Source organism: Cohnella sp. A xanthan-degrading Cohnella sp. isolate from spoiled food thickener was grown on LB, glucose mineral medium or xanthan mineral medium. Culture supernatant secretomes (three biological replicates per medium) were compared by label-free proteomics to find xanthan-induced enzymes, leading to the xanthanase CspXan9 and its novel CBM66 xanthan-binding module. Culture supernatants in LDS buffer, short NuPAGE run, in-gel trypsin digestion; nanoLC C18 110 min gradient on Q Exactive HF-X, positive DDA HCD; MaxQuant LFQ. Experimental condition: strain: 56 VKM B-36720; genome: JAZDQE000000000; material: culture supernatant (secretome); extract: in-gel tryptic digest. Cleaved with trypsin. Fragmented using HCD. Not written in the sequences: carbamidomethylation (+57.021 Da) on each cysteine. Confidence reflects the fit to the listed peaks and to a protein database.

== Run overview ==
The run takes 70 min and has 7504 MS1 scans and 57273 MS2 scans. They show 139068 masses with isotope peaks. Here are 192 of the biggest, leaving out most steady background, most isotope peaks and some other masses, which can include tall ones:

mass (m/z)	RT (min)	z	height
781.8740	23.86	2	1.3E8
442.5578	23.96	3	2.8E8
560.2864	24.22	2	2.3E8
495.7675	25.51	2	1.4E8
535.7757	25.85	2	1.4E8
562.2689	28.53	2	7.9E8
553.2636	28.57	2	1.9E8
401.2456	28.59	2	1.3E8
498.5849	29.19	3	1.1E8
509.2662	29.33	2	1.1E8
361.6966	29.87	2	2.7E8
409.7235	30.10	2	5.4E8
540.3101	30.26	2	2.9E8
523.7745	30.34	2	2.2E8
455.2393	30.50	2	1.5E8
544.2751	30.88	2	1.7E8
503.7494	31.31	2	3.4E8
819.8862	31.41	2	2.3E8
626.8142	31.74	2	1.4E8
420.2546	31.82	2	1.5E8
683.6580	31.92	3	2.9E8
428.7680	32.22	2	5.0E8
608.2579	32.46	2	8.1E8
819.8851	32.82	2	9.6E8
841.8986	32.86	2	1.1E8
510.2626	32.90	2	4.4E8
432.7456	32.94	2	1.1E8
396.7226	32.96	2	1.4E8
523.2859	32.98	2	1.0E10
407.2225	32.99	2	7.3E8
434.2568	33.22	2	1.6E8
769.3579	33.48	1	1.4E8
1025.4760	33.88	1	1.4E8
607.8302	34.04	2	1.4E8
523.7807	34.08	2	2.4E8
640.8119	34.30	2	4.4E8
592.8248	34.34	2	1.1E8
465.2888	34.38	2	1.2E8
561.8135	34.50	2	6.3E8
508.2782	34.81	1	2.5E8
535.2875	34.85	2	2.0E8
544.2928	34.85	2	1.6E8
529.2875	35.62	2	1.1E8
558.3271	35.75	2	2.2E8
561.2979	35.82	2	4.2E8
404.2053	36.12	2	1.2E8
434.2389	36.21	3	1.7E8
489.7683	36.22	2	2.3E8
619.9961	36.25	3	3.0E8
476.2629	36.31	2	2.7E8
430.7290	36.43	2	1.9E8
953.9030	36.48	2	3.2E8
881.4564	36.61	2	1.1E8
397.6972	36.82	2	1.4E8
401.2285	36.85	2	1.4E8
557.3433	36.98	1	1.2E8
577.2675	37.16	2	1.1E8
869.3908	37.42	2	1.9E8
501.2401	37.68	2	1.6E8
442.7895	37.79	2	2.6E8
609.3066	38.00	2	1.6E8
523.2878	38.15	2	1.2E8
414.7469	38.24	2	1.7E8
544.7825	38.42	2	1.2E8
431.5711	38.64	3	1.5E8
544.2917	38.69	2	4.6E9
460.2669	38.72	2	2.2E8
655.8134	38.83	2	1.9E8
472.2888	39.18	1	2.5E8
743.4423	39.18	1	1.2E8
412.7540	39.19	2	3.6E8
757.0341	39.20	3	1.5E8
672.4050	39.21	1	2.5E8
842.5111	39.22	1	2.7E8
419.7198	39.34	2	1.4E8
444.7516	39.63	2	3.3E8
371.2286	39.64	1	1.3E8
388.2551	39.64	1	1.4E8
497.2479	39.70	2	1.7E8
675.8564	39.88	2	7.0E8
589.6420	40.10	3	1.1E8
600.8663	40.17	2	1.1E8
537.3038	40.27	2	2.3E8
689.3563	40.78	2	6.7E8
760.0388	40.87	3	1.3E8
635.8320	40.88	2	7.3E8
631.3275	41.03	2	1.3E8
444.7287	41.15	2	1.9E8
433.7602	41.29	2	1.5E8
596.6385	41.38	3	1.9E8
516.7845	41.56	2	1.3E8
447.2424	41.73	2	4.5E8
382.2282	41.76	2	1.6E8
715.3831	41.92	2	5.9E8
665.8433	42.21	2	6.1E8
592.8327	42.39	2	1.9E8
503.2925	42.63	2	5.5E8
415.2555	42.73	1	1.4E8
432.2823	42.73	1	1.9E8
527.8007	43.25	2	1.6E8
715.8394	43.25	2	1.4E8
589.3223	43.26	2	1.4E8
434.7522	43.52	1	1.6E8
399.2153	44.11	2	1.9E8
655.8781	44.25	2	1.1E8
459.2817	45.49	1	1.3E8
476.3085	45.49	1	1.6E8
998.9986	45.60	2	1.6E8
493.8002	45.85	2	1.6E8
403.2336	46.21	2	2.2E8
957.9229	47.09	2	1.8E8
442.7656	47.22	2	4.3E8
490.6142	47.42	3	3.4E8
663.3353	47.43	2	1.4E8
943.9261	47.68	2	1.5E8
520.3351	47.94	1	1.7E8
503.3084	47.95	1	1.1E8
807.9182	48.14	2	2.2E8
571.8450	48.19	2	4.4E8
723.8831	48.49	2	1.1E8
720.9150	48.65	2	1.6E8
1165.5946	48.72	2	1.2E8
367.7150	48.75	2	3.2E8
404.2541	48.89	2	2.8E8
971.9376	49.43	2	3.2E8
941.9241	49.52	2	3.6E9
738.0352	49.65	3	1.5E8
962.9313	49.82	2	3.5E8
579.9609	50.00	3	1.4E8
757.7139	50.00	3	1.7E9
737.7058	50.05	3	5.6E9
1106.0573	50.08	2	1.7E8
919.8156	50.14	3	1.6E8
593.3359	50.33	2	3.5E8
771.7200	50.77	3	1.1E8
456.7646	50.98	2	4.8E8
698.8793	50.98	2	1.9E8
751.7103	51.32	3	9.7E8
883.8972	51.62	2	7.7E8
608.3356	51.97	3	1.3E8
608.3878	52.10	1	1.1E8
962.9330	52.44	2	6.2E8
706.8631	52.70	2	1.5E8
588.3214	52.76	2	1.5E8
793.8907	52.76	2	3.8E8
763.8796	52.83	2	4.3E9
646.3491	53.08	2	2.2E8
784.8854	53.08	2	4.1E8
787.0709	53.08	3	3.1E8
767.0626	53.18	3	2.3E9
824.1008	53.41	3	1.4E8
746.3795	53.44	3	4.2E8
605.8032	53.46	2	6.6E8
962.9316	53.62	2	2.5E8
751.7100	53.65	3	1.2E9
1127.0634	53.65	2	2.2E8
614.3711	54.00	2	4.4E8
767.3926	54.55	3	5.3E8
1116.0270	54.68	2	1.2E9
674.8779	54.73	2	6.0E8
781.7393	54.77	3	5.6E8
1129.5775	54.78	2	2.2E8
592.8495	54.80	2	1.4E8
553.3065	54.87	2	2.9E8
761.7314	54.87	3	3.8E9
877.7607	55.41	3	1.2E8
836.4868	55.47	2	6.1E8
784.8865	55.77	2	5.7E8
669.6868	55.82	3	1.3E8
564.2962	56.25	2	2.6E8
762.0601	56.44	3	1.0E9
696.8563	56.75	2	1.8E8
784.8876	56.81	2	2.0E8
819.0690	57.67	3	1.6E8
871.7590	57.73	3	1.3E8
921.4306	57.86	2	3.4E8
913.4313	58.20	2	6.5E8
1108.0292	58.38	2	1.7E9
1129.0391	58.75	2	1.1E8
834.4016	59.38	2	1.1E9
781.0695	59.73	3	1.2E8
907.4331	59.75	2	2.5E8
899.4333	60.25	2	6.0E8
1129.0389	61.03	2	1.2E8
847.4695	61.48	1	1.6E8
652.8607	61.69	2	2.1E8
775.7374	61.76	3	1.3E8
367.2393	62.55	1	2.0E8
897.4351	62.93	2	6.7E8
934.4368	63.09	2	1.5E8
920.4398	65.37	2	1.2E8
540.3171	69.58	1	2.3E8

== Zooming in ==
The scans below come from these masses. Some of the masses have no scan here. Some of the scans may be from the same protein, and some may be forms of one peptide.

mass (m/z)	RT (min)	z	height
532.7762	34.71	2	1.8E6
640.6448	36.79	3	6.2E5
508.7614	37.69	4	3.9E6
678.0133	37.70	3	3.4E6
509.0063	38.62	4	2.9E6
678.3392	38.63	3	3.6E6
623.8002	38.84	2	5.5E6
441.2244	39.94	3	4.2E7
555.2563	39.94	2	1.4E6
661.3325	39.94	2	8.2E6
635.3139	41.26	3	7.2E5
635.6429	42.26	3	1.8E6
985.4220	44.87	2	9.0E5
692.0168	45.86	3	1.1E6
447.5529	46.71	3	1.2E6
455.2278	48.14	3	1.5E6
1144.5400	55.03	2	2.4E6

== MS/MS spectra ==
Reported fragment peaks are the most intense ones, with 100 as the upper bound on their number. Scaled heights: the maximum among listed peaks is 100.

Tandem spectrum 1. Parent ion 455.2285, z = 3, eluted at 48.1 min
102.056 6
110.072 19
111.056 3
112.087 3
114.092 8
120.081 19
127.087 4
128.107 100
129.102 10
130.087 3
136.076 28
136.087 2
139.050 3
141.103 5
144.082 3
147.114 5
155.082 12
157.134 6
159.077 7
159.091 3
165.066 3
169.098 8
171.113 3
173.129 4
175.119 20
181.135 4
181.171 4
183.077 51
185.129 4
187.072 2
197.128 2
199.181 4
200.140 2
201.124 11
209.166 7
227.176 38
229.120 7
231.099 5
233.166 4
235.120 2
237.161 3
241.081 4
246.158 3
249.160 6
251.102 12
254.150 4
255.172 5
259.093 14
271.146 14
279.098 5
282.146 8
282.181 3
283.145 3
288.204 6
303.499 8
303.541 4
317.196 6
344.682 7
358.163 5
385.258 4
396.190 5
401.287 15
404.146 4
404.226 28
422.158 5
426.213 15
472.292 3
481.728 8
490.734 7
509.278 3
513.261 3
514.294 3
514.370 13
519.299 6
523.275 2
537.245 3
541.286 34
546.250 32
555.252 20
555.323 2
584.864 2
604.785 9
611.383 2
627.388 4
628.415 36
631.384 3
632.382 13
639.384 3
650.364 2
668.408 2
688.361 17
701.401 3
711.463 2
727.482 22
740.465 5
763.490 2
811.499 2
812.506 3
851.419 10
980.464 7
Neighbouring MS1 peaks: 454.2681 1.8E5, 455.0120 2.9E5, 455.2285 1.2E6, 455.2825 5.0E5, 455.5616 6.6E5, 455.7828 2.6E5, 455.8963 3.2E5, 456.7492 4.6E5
Best match: [Acetyl]-LVEEYFHSAAR (prob. 0.80) / other (prob. 0.20)
From: PrkA family serine protein kinase (KB449_06955, A0ABT6TCZ9, Cohnella hashimotonis), if the peptide is right
Assignments: 128.107 = a1, 227.176 = a2, 541.286 = y5, 546.250 = y9-H2O^2+, 404.226 = y4, 136.076 = imm. Y, 175.119 = y1, 555.252 = y9^2+, 110.072 = imm. H, 120.081 = imm. F, 688.361 = y6, 426.213 = y7^2+, 271.146 = y5^2+, 259.093 = int. EE, 201.124 = int. VE-CO, 851.419 = y7, 604.785 = y10^2+, 481.728 = y8-H2O^2+, 980.464 = y8, 229.120 = int. VE, 344.682 = y6^2+, 159.077 = int. SA, 490.734 = y8^2+, 317.196 = y3, 102.056 = imm. E, 358.163 = int. VEE, 255.172 = b2, 231.099 = int. EE-CO, 422.158 = int. EEY, 241.081 = int. EE-H2O, 404.146 = int. EEY-H2O, 237.161 = b2-H2O, 246.158 = y2, 112.087 = imm. R-NH3, 513.261 = b4, 523.275 = y5-H2O

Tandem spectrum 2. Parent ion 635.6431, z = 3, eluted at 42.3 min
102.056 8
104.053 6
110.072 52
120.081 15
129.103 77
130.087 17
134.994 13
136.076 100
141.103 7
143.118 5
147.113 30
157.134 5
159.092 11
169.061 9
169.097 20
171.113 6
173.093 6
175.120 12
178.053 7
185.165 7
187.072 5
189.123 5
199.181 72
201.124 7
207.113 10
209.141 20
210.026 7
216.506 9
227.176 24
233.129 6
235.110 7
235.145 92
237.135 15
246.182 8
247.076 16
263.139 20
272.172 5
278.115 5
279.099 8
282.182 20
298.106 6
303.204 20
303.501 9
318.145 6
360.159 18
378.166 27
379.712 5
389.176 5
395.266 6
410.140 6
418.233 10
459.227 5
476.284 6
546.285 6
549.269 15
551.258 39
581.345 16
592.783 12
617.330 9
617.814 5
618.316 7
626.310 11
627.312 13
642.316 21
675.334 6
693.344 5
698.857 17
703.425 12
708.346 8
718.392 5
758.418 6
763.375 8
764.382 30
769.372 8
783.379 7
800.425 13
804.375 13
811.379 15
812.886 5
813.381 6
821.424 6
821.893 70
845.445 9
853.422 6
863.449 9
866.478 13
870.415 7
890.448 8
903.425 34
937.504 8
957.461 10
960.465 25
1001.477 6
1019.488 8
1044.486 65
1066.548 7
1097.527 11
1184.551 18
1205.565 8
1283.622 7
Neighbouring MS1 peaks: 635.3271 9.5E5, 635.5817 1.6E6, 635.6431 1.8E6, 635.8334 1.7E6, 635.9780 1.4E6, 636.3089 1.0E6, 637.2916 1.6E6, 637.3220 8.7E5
Best match: VYDMIVSHGVEEQN[Deamidated]GVK (prob. 0.98)
From: PrkA family serine protein kinase (KB449_06955, A0ABT6TCZ9, Cohnella hashimotonis)
Assignments: 136.076 = imm. Y, 235.145 = a2, 129.103 = y1-H2O, 821.893 = y15^2+, 110.072 = imm. H, 764.382 = y14^2+, 147.113 = y1, 378.166 = b3, 960.465 = y9, 642.316 = y12^2+, 303.204 = y3, 263.139 = b2, 360.159 = b3-H2O, 1184.551 = y11, 130.087 = y1-NH3, 698.857 = y13^2+, 247.076 = int. DM, 549.269 = y10^2+, 804.375 = y7, 592.783 = y11^2+, 1097.527 = y10, 418.233 = y4, 279.099 = int. YD, 246.182 = y2, 102.056 = imm. E, 1283.622 = y12, 813.381 = y15-NH3^2+, 675.334 = y6, 546.285 = y5, 410.140 = int. YDM, 104.053 = imm. M, 459.227 = int. DMIV, 812.886 = y15-H2O^2+

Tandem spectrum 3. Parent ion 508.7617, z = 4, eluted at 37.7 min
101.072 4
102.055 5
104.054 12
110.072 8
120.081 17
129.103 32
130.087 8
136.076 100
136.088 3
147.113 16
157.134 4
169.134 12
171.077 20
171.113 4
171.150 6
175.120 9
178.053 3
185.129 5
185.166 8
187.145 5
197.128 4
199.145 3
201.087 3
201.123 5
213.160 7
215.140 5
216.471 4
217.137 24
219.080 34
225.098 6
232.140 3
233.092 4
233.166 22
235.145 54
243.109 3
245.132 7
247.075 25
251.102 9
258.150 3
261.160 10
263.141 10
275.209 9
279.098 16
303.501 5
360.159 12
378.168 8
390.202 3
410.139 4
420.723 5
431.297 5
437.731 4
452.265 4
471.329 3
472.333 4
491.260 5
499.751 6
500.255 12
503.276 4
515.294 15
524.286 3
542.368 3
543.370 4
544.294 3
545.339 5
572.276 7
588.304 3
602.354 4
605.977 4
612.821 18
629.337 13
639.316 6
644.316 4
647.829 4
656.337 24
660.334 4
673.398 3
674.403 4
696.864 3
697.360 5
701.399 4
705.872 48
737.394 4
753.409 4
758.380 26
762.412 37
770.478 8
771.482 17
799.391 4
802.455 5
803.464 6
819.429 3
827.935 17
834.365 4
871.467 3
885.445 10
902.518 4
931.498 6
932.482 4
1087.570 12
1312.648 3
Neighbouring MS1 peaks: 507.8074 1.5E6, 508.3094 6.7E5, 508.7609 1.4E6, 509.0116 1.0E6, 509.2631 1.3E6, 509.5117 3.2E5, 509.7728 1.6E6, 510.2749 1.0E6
Against scan 2, this peptide measures about 127.11 Da heavier. Shared peaks include scan 2's b2, b3 and y1. Moved by the same mass: scan 2's y4 to 545.339 (y5 here), y5 to 673.398 (y6 here), y6 to 802.455 (y7 here), y7 to 931.498 (y8 here), y9 to 1087.570 (y10 here).
Best match: VYDMIVSHGVEEQNGVKK (prob. 0.99)
From: PrkA family serine protein kinase (KB449_06955, A0ABT6TCZ9, Cohnella hashimotonis)
Assignments: 136.076 = imm. Y, 235.145 = a2, 705.872 = y13^2+, 762.412 = y14^2+, 219.080 = int. DM-CO, 129.103 = y1-H2O, 247.075 = int. DM, 656.337 = y12^2+, 612.821 = y11^2+, 827.935 = y15^2+, 279.098 = int. YD, 147.113 = y1, 1087.570 = y10, 360.159 = b3-H2O, 104.054 = imm. M, 885.445 = y16^2+, 263.141 = b2, 251.102 = int. YD-CO, 275.209 = y2, 378.168 = b3, 185.166 = int. IV-CO, 110.072 = imm. H, 130.087 = y1-NH3, 245.132 = b2-H2O, 213.160 = int. IV, 225.098 = int. SH, 931.498 = y8, 697.360 = y13-NH3^2+, 802.455 = y7, 102.055 = imm. E, 545.339 = y5, 431.297 = y4, 410.139 = int. YDM, 753.409 = y14-H2O^2+, 101.072 = imm. Q, 647.829 = y12-NH3^2+, 544.294 = y10^2+, 673.398 = y6, 696.864 = y13-H2O^2+, 243.109 = int. QN, 819.429 = y15-NH3^2+

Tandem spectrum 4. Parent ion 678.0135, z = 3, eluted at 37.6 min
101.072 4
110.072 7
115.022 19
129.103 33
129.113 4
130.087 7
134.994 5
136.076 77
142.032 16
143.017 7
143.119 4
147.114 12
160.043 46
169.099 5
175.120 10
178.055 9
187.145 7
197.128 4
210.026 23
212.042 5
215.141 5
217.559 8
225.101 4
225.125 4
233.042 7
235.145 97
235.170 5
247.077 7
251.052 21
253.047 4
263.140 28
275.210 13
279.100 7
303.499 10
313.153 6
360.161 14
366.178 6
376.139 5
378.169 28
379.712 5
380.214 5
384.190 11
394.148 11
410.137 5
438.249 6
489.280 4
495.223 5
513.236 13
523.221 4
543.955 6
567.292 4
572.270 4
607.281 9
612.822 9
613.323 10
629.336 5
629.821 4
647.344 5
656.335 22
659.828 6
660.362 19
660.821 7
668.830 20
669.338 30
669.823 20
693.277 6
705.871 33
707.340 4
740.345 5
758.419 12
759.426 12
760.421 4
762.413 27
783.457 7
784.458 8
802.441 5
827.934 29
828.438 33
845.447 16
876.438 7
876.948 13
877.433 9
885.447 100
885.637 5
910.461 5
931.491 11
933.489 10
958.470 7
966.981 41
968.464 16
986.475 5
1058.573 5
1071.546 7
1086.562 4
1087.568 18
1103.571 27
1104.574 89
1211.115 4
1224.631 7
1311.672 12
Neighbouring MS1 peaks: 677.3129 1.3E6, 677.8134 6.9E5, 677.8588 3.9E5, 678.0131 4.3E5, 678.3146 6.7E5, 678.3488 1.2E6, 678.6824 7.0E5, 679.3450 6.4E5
Same neutral mass as scan 3, in a different charge state and at about the same time. The peaks in common include that scan's y8, y10, y11^2+, y12^2+, y13^2+, y14^2+, y15^2+ and y16^2+.
Best match: VYDMIVSHGVEEQNGVKK (prob. 0.99)
From: PrkA family serine protein kinase (KB449_06955, A0ABT6TCZ9, Cohnella hashimotonis)
Assignments: 885.447 = y16^2+, 235.145 = a2, 136.076 = imm. Y, 966.981 = y17^2+, 129.103 = y1-H2O, 705.871 = y13^2+, 828.438 = y15^2+ iso1, 827.934 = y15^2+, 378.169 = b3, 263.140 = b2, 762.413 = y14^2+, 656.335 = y12^2+, 1087.568 = y10, 360.161 = b3-H2O, 275.210 = y2, 876.948 = y16-NH3^2+, 1311.672 = y12, 147.114 = y1, 931.491 = y8, 613.323 = y11^2+ iso1, 612.822 = y11^2+, 958.470 = y17-NH3^2+, 247.077 = int. DM, 876.438 = y16-H2O^2+, 1224.631 = y11, 110.072 = imm. H, 130.087 = y1-NH3, 279.100 = int. YD, 410.137 = int. YDM, 802.441 = y7, 647.344 = y12-H2O^2+, 523.221 = int. YDMI, 101.072 = imm. Q

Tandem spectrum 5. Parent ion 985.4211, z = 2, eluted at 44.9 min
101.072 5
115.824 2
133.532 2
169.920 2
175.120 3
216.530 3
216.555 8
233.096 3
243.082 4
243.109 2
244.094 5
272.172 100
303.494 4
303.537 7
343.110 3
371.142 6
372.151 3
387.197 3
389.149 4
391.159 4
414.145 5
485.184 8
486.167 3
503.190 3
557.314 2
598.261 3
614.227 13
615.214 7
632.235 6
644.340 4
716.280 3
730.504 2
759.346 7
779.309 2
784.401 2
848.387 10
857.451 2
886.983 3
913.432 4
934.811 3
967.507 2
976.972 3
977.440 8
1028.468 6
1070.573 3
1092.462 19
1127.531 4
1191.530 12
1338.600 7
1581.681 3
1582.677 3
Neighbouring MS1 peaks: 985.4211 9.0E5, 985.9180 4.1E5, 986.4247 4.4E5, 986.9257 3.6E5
Best match: EMQNEFSE[Methyl]EGMSGIDPR (prob. 0.45) / EMQNEFSEE[Methyl]GMSGIDPR (prob. 0.45) / other (prob. 0.10)
The site of the modification is ambiguous.
From: a variant or close relative of PrkA family serine protein kinase (KB449_06955, A0ABT6TCZ9, Cohnella hashimotonis)
Assignments under the best match: 272.172 = y2, 614.227 = b5-H2O, 1191.530 = y11, 485.184 = b4-H2O, 1338.600 = y12, 615.214 = b5-NH3, 632.235 = b5, 371.142 = b3-H2O, 244.094 = int. NE, 101.072 = imm. Q, 389.149 = b3, 391.159 = int. NEF, 644.340 = y6, 243.082 = b2-H2O, 486.167 = b4-NH3, 175.120 = y1, 1582.677 = y14 iso1, 387.197 = y3, 503.190 = b4, 233.096 = a2, 372.151 = int. QNE, 1581.681 = y14, 243.109 = int. QN, 557.314 = y5, 779.309 = b6

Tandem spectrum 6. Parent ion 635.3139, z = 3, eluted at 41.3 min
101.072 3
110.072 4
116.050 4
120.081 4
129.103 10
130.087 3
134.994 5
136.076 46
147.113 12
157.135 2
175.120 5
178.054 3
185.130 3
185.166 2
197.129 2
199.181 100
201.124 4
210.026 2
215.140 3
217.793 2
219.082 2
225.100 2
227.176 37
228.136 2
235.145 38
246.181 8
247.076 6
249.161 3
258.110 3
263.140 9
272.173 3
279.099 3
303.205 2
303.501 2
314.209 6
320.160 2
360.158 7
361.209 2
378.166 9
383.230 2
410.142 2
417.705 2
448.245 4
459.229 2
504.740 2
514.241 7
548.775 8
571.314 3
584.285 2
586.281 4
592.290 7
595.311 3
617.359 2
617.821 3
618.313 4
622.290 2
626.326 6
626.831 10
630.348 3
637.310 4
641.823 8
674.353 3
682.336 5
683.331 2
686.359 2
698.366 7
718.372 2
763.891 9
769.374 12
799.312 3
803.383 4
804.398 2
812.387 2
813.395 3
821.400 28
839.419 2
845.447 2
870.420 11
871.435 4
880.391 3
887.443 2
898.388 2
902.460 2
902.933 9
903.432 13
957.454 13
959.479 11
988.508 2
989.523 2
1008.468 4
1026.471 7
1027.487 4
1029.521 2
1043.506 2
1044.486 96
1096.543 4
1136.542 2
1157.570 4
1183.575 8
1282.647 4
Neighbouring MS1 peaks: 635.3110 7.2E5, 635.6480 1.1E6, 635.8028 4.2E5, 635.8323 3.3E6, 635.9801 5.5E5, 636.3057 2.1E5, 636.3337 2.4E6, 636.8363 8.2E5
Against scan 2, this peptide measures about 0.99 Da lighter. Recurring here: that scan's b2, b3, y1, y2 and y3. Shifted by that mass, divided by the ion's charge: that scan's y6 to 674.353, y7 to 803.383, y9 to 959.479, y10 to 1096.543, y10^2+ to 548.775.
Best match: VYDMIVSHGVEEQNGVK (prob. 0.99)
From: PrkA family serine protein kinase (KB449_06955, A0ABT6TCZ9, Cohnella hashimotonis)
Assignments: 136.076 = imm. Y, 235.145 = a2, 821.400 = y15^2+, 903.432 = y16^2+ iso1, 147.113 = y1, 959.479 = y9, 129.103 = y1-H2O, 378.166 = b3, 263.140 = b2, 902.933 = y16^2+, 763.891 = y14^2+, 641.823 = y12^2+, 1183.575 = y11, 246.181 = y2, 548.775 = y10^2+, 698.366 = y13^2+, 592.290 = y11^2+, 360.158 = b3-H2O, 110.072 = imm. H, 1096.543 = y10, 1282.647 = y12, 803.383 = y7, 130.087 = y1-NH3, 101.072 = imm. Q, 674.353 = y6, 410.142 = int. YDM, 459.229 = int. DMIV, 303.205 = y3, 812.387 = y15-H2O^2+, 902.460 = y8, 622.290 = b5

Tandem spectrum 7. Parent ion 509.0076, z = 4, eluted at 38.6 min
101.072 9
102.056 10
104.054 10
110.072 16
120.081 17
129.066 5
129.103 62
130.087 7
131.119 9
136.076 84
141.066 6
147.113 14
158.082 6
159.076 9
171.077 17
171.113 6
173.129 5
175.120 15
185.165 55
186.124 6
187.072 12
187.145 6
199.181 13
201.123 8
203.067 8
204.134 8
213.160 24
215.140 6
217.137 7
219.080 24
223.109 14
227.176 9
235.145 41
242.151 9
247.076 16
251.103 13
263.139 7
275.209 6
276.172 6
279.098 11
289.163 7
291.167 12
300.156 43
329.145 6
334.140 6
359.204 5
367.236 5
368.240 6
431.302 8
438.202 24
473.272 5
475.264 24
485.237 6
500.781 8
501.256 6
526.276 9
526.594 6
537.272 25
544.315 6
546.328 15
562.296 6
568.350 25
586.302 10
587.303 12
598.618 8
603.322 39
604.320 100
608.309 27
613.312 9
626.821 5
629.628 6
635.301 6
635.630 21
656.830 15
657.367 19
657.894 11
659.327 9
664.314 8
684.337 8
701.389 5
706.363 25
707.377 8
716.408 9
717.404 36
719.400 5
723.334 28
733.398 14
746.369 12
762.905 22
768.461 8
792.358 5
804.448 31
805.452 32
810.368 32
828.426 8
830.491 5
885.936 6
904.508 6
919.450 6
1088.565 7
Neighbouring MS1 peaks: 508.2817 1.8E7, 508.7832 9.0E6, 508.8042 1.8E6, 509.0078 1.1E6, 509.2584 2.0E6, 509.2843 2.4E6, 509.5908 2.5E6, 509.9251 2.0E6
Relative to scan 4, the neutral mass is about 0.98 Da heavier. The peaks in common include that scan's b2, y1 and y2. Moved by the same mass, divided by the ion's charge: scan 4's y10 to 1088.565, y11^2+ to 613.312, y12^2+ to 656.830, y13^2+ to 706.363, y14^2+ to 762.905.
Best match: VYDMIVSHGVEEQN[Deamidated]GVKK (prob. 0.98)
From: PrkA family serine protein kinase (KB449_06955, A0ABT6TCZ9, Cohnella hashimotonis)
Assignments: 136.076 = imm. Y, 129.103 = y1-H2O, 235.145 = a2, 706.363 = y13^2+, 762.905 = y14^2+, 110.072 = imm. H, 546.328 = y5, 656.830 = y12^2+, 147.113 = y1, 102.056 = imm. E, 104.054 = imm. M, 613.312 = y11^2+, 101.072 = imm. Q, 431.302 = y4, 828.426 = y15^2+, 1088.565 = y10, 263.139 = b2, 130.087 = y1-NH3, 885.936 = y16^2+, 275.209 = y2

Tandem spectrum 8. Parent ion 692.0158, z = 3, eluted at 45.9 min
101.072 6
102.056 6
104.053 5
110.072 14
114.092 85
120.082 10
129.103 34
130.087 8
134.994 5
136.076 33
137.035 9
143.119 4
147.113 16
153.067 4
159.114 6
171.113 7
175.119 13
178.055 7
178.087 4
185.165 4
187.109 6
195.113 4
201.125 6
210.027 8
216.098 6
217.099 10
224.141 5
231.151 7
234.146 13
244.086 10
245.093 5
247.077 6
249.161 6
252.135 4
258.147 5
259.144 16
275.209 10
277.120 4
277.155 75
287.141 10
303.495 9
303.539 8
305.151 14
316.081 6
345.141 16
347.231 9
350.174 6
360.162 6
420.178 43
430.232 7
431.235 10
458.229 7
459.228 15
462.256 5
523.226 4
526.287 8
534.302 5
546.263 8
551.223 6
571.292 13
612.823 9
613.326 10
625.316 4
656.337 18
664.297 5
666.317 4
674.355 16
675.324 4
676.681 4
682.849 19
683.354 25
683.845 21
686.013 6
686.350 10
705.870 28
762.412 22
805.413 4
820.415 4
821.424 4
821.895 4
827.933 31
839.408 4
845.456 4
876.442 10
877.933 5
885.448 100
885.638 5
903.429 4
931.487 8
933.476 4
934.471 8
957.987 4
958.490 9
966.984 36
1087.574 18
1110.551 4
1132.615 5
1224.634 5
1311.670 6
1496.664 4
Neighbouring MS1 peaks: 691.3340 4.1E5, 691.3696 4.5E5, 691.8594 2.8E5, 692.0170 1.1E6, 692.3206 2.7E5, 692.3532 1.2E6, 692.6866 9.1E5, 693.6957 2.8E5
Relative to scan 4, the neutral mass is about 42.01 Da heavier. Shared peaks include scan 4's y11^2+, y12, y12^2+, y13^2+, y14^2+, y15^2+, y16^2+ and y17^2+. Moved by the same mass: that scan's b2 to 305.151, b3 to 420.178.
Best match: [Acetyl]-VYDMIVSHGVEEQNGVKK (prob. 0.65) / other (prob. 0.35)
From: PrkA family serine protein kinase (KB449_06955, A0ABT6TCZ9, Cohnella hashimotonis), if the peptide is right
Assignments: 885.448 = y16^2+, 114.092 = a1, 277.155 = a2, 420.178 = b3, 966.984 = y17^2+, 129.103 = y1-H2O, 136.076 = imm. Y, 827.933 = y15^2+, 705.870 = y13^2+, 762.412 = y14^2+, 1087.574 = y10, 656.337 = y12^2+, 147.113 = y1, 459.228 = int. DMIV, 110.072 = imm. H, 305.151 = b2, 686.350 = precursor-NH3^3+, 876.442 = y16-H2O^2+, 275.209 = y2, 287.141 = b2-H2O, 613.326 = y11^2+ iso1, 431.235 = int. MIVS, 958.490 = y17-H2O^2+ iso1, 612.823 = y11^2+, 130.087 = y1-NH3, 931.487 = y8, 187.109 = int. VS, 360.162 = int. DMI, 1311.670 = y12, 102.056 = imm. E, 551.223 = b4, 159.114 = int. VS-CO, 247.077 = int. DM, 101.072 = imm. Q, 686.013 = precursor-H2O^3+, 1224.634 = y11, 104.053 = imm. M, 664.297 = b5, 957.987 = y17-H2O^2+, 523.226 = a4

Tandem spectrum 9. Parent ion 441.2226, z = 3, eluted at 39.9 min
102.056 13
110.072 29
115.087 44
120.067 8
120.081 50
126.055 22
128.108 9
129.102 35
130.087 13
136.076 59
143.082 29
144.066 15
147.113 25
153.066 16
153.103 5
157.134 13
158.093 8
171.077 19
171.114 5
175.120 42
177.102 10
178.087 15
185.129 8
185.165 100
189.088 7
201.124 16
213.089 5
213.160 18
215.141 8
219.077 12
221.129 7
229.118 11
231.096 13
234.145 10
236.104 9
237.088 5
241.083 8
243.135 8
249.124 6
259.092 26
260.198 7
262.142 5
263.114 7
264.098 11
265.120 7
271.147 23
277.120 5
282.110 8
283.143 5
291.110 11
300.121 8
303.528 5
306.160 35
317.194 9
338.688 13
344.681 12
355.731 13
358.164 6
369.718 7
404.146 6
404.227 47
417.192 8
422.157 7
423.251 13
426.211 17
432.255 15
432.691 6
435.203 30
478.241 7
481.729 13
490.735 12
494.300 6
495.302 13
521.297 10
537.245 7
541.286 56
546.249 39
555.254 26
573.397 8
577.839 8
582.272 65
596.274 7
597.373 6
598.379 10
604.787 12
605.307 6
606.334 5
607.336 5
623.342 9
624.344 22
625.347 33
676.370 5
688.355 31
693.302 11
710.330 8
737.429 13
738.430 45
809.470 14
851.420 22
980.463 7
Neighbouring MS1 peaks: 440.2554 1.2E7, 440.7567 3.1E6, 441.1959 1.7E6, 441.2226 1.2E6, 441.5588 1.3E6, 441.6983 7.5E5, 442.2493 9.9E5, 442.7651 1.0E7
Best match: LVEEYFHSAAR (prob. 0.99)
From: PrkA family serine protein kinase (KB449_06955, A0ABT6TCZ9, Cohnella hashimotonis)
Assignments: 185.165 = a2, 136.076 = imm. Y, 541.286 = y5, 120.081 = imm. F, 404.227 = y4, 175.120 = y1, 546.249 = y9-H2O^2+, 688.355 = y6, 110.072 = imm. H, 555.254 = y9^2+, 271.147 = y5^2+, 851.420 = y7, 213.160 = b2, 426.211 = y7^2+, 102.056 = imm. E, 481.729 = y8-H2O^2+, 490.735 = y8^2+, 604.787 = y10^2+, 344.681 = y6^2+, 317.194 = y3, 158.093 = y1-NH3, 422.157 = int. EEY, 980.463 = y8, 596.274 = y10-NH3^2+, 404.146 = int. EEY-H2O, 358.164 = int. VEE, 262.142 = y5-H2O^2+

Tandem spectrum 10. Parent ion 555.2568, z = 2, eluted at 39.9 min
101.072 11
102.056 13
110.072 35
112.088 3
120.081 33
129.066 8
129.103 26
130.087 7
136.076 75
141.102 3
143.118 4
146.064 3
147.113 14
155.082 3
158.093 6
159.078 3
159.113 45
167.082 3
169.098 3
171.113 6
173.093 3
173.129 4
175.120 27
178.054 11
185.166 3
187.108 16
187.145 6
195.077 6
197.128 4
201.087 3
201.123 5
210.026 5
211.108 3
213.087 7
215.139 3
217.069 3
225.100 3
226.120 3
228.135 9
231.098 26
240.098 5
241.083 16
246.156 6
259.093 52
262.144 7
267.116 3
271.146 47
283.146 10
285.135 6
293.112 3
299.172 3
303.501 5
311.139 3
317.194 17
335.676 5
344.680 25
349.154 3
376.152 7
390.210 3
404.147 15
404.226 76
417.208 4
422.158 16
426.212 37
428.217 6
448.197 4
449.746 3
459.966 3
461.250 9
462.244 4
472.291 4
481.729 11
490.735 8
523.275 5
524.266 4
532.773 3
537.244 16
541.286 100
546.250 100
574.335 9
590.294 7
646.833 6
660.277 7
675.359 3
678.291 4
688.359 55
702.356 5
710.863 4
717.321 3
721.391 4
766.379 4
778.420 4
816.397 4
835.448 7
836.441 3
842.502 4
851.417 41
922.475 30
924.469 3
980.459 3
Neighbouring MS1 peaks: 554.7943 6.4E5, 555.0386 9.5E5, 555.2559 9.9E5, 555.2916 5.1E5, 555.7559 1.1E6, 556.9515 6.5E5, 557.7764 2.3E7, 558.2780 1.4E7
Relative to scan 9, the neutral mass is about 212.15 Da lighter. The two peak together, so the shorter may have broken off the longer in the ion source. The peaks in common include that scan's y5, y5^2+, y6, y6^2+, y7, y7^2+, y8 and y8^2+.
Best match: EEYFHSAAR (prob. 0.99)
From: PrkA family serine protein kinase (KB449_06955, A0ABT6TCZ9, Cohnella hashimotonis)
Assignments: 541.286 = y5, 546.250 = precursor-H2O^2+, 404.226 = y4, 136.076 = imm. Y, 688.359 = y6, 259.093 = b2, 271.146 = y5^2+, 851.417 = y7, 426.212 = y7^2+, 110.072 = imm. H, 120.081 = imm. F, 175.120 = y1, 231.098 = a2, 344.680 = y6^2+, 317.194 = y3, 422.158 = b3, 241.083 = b2-H2O, 404.147 = b3-H2O, 102.056 = a1, 481.729 = y8-H2O^2+, 283.146 = int. YF-CO, 490.735 = y8^2+, 262.144 = y5-H2O^2+, 285.135 = int. FH, 158.093 = y1-NH3, 246.156 = y2, 335.676 = y6-H2O^2+, 523.275 = y5-H2O, 448.197 = int. YFH, 417.208 = y7-H2O^2+, 112.088 = imm. R-NH3, 980.459 = y8, 311.139 = int. YF, 293.112 = int. EY, 225.100 = int. HS, 159.078 = int. SA

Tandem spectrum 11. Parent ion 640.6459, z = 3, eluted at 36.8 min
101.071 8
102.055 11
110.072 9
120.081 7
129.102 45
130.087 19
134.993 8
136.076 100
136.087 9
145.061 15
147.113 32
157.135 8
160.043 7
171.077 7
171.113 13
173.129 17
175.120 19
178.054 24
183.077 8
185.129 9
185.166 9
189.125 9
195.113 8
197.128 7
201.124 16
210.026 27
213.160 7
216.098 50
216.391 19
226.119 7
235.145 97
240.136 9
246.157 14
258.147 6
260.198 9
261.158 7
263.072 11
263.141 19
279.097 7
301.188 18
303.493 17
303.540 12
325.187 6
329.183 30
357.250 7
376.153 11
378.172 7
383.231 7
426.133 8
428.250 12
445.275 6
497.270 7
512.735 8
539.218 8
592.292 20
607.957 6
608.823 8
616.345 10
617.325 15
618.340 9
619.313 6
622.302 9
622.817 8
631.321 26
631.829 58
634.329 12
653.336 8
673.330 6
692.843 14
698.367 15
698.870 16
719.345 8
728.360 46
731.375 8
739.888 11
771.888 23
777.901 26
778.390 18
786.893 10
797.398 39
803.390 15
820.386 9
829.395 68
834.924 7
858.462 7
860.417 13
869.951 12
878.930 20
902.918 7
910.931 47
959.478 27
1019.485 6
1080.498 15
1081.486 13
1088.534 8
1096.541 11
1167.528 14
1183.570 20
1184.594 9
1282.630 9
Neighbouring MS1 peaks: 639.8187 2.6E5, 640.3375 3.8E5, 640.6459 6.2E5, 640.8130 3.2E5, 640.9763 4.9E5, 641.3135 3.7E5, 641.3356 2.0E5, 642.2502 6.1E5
Against scan 6, this peptide measures about 16.00 Da heavier. Recurring here: that scan's y1, y7, y9, y10, y11, y11^2+, y12 and y13^2+. Moved by the same mass, divided by the ion's charge: scan 6's y14^2+ to 771.888, y15^2+ to 829.395, y16^2+ to 910.931.
Best match: VYDM[Oxidation]IVSHGVEEQNGVK (prob. 0.99)
From: PrkA family serine protein kinase (KB449_06955, A0ABT6TCZ9, Cohnella hashimotonis)
Assignments: 136.076 = imm. Y, 235.145 = a2, 829.395 = y15^2+, 910.931 = y16^2+, 129.102 = y1-H2O, 797.398 = y15-CH4SO^2+, 147.113 = y1, 959.478 = y9, 771.888 = y14^2+, 878.930 = y16-CH4SO^2+, 592.292 = y11^2+, 1183.570 = y11, 130.087 = y1-NH3, 263.141 = b2, 698.870 = y13^2+ iso1, 803.390 = y7, 698.367 = y13^2+, 1096.541 = y10, 739.888 = y14-CH4SO^2+, 102.055 = imm. E, 376.153 = int. DM[Oxidation]I, 1282.630 = y12, 110.072 = imm. H, 820.386 = y15-H2O^2+, 101.071 = imm. Q, 539.218 = int. YDM[Oxidation]I, 719.345 = b6-H2O, 426.133 = int. YDM[Oxidation], 378.172 = b3, 619.313 = precursor-CH4SO^3+

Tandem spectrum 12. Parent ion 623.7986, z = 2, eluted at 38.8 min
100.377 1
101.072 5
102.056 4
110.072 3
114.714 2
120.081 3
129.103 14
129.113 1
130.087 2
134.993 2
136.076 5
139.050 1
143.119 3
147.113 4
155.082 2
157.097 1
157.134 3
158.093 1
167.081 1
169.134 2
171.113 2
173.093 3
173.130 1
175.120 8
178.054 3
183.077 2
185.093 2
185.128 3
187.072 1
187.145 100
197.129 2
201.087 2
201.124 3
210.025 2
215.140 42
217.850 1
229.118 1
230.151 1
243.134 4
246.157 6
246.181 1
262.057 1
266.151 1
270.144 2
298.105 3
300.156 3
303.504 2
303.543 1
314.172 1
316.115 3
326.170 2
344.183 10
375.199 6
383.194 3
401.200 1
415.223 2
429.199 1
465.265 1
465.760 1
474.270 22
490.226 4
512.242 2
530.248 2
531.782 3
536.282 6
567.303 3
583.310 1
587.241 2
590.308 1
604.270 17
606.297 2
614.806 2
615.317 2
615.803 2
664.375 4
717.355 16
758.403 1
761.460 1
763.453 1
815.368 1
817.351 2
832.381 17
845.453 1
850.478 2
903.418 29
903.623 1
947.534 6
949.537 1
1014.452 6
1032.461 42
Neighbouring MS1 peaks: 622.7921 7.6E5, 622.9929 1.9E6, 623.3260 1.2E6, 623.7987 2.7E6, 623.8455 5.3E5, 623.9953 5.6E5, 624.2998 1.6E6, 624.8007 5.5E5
Best match: TIEADINDEAR (prob. 0.99)
From: SDR family oxidoreductase (KB449_33415, A0ABT6TSR4, Cohnella hashimotonis)
Assignments: 187.145 = a2, 1032.461 = y9, 215.140 = b2, 903.418 = y8, 832.381 = y7, 604.270 = y5, 717.355 = y6, 344.183 = b3, 175.120 = y1, 1014.452 = y9-H2O, 246.157 = y2, 375.199 = y3, 490.226 = y4, 243.134 = int. IE, 102.056 = imm. E, 316.115 = int. EAD, 201.124 = int. DI-CO, 300.156 = int. ADI, 173.093 = int. EA-CO, 298.105 = int. EAD-H2O, 197.129 = b2-H2O, 183.077 = int. EA-H2O, 201.087 = int. EA, 530.248 = b5, 587.241 = y5-NH3, 415.223 = b4, 326.170 = b3-H2O, 429.199 = int. IEAD, 229.118 = int. DI, 129.113 = imm. R, 187.072 = int. AD, 314.172 = int. IEA, 158.093 = y1-NH3

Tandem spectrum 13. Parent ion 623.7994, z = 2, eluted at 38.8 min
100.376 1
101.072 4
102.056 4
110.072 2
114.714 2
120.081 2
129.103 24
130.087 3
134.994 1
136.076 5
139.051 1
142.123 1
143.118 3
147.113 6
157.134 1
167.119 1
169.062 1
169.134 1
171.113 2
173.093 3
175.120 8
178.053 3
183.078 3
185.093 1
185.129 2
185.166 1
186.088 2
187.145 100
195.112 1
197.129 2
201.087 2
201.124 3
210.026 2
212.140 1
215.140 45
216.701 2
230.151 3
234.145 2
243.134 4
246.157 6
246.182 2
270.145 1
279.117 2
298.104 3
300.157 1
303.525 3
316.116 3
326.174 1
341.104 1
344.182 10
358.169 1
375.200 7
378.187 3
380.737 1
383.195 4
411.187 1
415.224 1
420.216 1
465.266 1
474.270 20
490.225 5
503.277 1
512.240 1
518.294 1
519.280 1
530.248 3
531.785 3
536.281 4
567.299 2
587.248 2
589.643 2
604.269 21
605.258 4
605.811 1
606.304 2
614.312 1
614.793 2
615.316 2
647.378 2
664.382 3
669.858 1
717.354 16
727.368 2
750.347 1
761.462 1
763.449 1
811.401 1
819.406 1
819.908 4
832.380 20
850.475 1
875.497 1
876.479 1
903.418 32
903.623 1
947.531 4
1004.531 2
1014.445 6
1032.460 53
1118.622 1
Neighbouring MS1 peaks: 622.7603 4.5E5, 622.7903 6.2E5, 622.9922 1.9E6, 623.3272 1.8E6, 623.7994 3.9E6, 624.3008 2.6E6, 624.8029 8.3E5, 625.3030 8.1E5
Same precursor as scan 12 and at about the same time. The peaks in common include that scan's y2, y3, y4, y5, y6, y7, y8 and y9.
Best match: TIEADINDEAR (prob. 0.99)
From: SDR family oxidoreductase (KB449_33415, A0ABT6TSR4, Cohnella hashimotonis)
Assignments: 187.145 = a2, 1032.460 = y9, 215.140 = b2, 903.418 = y8, 604.269 = y5, 832.380 = y7, 717.354 = y6, 344.182 = b3, 175.120 = y1, 375.200 = y3, 1014.445 = y9-H2O, 246.157 = y2, 490.225 = y4, 102.056 = imm. E, 243.134 = int. IE, 183.078 = int. EA-H2O, 530.248 = b5, 298.104 = int. EAD-H2O, 316.116 = int. EAD, 173.093 = int. EA-CO, 587.248 = y5-NH3, 614.793 = precursor-H2O^2+, 201.087 = int. EA, 197.129 = b2-H2O, 300.157 = int. ADI, 326.174 = b3-H2O, 415.224 = b4, 512.240 = b5-H2O, 358.169 = y3-NH3

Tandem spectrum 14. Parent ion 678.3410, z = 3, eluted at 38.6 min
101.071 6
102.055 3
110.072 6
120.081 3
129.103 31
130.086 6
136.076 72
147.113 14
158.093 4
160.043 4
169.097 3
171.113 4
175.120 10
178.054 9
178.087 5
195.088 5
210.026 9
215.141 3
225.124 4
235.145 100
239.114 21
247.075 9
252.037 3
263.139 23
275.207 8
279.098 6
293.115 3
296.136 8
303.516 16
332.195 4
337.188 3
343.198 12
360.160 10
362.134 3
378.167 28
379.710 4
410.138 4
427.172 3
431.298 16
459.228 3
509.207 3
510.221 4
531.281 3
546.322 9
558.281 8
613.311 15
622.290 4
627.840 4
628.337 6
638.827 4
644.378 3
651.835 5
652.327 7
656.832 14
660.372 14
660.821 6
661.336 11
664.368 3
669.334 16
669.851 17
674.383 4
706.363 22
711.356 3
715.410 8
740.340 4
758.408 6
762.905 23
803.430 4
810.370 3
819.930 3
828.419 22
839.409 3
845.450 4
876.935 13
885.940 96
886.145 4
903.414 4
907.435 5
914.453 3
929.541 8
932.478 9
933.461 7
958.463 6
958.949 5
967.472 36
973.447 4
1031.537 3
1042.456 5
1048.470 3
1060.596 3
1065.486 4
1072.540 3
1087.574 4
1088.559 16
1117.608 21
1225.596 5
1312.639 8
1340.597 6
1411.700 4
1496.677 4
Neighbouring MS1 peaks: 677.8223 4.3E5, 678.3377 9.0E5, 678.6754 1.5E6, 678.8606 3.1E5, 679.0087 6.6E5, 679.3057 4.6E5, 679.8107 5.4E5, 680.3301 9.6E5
Same neutral mass as scan 7, in a different charge state and at about the same time. Shared peaks include scan 7's y5, y10, y11^2+, y12^2+, y13^2+, y14^2+, y15^2+ and y16^2+.
Best match: VYDMIVSHGVEEQN[Deamidated]GVKK (prob. 0.99)
From: PrkA family serine protein kinase (KB449_06955, A0ABT6TCZ9, Cohnella hashimotonis)
Assignments: 235.145 = a2, 885.940 = y16^2+, 136.076 = imm. Y, 967.472 = y17^2+, 129.103 = y1-H2O, 378.167 = b3, 762.905 = y14^2+, 263.139 = b2, 828.419 = y15^2+, 706.363 = y13^2+, 431.298 = y4, 1088.559 = y10, 613.311 = y11^2+, 656.832 = y12^2+, 147.113 = y1, 876.935 = y16-H2O^2+, 360.160 = b3-H2O, 247.075 = int. DM, 932.478 = y8, 546.322 = y5, 1312.639 = y12, 275.207 = y2, 110.072 = imm. H, 279.098 = int. YD, 101.071 = imm. Q, 958.463 = y17-H2O^2+, 130.086 = y1-NH3, 958.949 = y17-NH3^2+, 195.088 = int. HG, 410.138 = int. YDM, 803.430 = y7, 622.290 = b5, 674.383 = y6, 1411.700 = y13, 102.055 = imm. E, 509.207 = b4, 459.228 = int. DMIV, 1031.537 = y9, 914.453 = y8-H2O

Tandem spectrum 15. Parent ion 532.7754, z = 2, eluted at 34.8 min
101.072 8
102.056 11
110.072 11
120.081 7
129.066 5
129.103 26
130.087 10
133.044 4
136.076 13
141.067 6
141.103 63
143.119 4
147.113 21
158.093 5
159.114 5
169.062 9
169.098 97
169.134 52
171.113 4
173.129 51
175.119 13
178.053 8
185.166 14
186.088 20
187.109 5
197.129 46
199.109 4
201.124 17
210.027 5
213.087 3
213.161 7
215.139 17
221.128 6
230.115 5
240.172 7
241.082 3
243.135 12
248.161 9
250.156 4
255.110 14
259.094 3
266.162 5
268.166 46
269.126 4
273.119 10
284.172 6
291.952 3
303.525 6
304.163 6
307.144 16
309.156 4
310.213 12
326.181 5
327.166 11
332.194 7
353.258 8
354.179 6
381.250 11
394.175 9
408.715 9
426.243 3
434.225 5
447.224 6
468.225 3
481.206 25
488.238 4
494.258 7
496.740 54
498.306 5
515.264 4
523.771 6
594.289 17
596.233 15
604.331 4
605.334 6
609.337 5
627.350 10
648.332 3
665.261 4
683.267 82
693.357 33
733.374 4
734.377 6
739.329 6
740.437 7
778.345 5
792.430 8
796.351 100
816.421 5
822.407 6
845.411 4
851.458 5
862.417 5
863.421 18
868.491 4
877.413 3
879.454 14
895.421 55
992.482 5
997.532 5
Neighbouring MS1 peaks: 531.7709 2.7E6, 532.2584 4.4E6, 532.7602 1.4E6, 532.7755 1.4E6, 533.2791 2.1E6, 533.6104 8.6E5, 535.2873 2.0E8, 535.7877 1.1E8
Best match: ANSVVFDNAK (prob. 0.99)
From: SDR family oxidoreductase (KB449_33415, A0ABT6TSR4, Cohnella hashimotonis)
Assignments: 693.357 = y6, 129.103 = y1-H2O, 147.113 = y1, 186.088 = b2, 594.289 = y5, 201.124 = y2-NH3, 879.454 = y8, 255.110 = b3-H2O, 130.087 = y1-NH3, 273.119 = b3, 169.062 = b2-NH3, 792.430 = y7, 120.081 = imm. F, 332.194 = y3, 447.224 = y4, 523.771 = precursor-H2O^2+, 354.179 = b4-H2O, 158.093 = a2
Probable second peptide in the scan: IEETQEQIETLHK/3 at m/z 533.28, with 243.135 = b2, 284.172 = y2, 498.306 = y4, 627.350 = y5, 740.437 = y6, 868.491 = y7, 997.532 = y8

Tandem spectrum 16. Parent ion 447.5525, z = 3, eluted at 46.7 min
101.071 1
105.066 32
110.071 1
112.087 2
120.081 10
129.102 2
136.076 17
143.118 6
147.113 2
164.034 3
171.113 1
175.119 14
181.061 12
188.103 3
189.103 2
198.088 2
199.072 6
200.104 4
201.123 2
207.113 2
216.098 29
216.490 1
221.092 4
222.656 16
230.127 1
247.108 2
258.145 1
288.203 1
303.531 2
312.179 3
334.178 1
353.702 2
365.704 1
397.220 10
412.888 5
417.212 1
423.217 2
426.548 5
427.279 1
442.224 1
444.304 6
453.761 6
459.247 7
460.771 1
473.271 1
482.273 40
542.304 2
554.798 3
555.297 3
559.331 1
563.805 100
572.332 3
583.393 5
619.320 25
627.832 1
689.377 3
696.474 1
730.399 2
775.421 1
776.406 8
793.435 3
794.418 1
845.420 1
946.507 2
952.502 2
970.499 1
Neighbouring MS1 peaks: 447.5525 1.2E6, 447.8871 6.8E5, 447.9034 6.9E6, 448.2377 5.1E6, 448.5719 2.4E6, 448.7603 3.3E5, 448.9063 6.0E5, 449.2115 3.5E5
Best match: unidentified

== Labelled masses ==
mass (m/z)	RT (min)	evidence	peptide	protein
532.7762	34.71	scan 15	ANSVVFDNAK	SDR family oxidoreductase (A0ABT6TSR4)
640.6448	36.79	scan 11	VYDM[Oxidation]IVSHGVEEQNGVK	PrkA family serine protein kinase (A0ABT6TCZ9)
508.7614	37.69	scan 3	VYDMIVSHGVEEQNGVKK	PrkA family serine protein kinase (A0ABT6TCZ9)
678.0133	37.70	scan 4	VYDMIVSHGVEEQNGVKK	PrkA family serine protein kinase (A0ABT6TCZ9)
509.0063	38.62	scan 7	VYDMIVSHGVEEQN[Deamidated]GVKK	PrkA family serine protein kinase (A0ABT6TCZ9)
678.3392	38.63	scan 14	VYDMIVSHGVEEQN[Deamidated]GVKK	PrkA family serine protein kinase (A0ABT6TCZ9)
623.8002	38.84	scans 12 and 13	TIEADINDEAR	SDR family oxidoreductase (A0ABT6TSR4)
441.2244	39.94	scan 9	LVEEYFHSAAR	PrkA family serine protein kinase (A0ABT6TCZ9)
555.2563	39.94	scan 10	EEYFHSAAR	PrkA family serine protein kinase (A0ABT6TCZ9)
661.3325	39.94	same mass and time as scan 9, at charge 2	LVEEYFHSAAR	PrkA family serine protein kinase (A0ABT6TCZ9)
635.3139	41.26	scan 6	VYDMIVSHGVEEQNGVK	PrkA family serine protein kinase (A0ABT6TCZ9)
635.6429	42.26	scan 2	VYDMIVSHGVEEQN[Deamidated]GVK	PrkA family serine protein kinase (A0ABT6TCZ9)
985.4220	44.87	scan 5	EMQNEFSE[Methyl]EGMSGIDPR (site uncertain)	a variant or close relative of PrkA family serine protein kinase (A0ABT6TCZ9)
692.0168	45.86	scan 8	[Acetyl]-VYDMIVSHGVEEQNGVKK (uncertain)	PrkA family serine protein kinase (A0ABT6TCZ9), if the peptide is right
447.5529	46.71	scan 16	unlabelled	-
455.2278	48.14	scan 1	[Acetyl]-LVEEYFHSAAR (uncertain)	PrkA family serine protein kinase (A0ABT6TCZ9), if the peptide is right
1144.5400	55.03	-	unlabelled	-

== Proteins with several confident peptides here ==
- Scans 2, 3, 4, 5, 6, 7, 9, 10, 11 and 14: 5 peptides of PrkA family serine protein kinase (KB449_06955, A0ABT6TCZ9, Cohnella hashimotonis) or of its close relatives. Scans 1 and 8 may belong here too.
- Scans 12, 13 and 15: 2 peptides of SDR family oxidoreductase (KB449_33415, A0ABT6TSR4, Cohnella hashimotonis). These scans cover residues 45-55 and 271-280 of its 342 residues.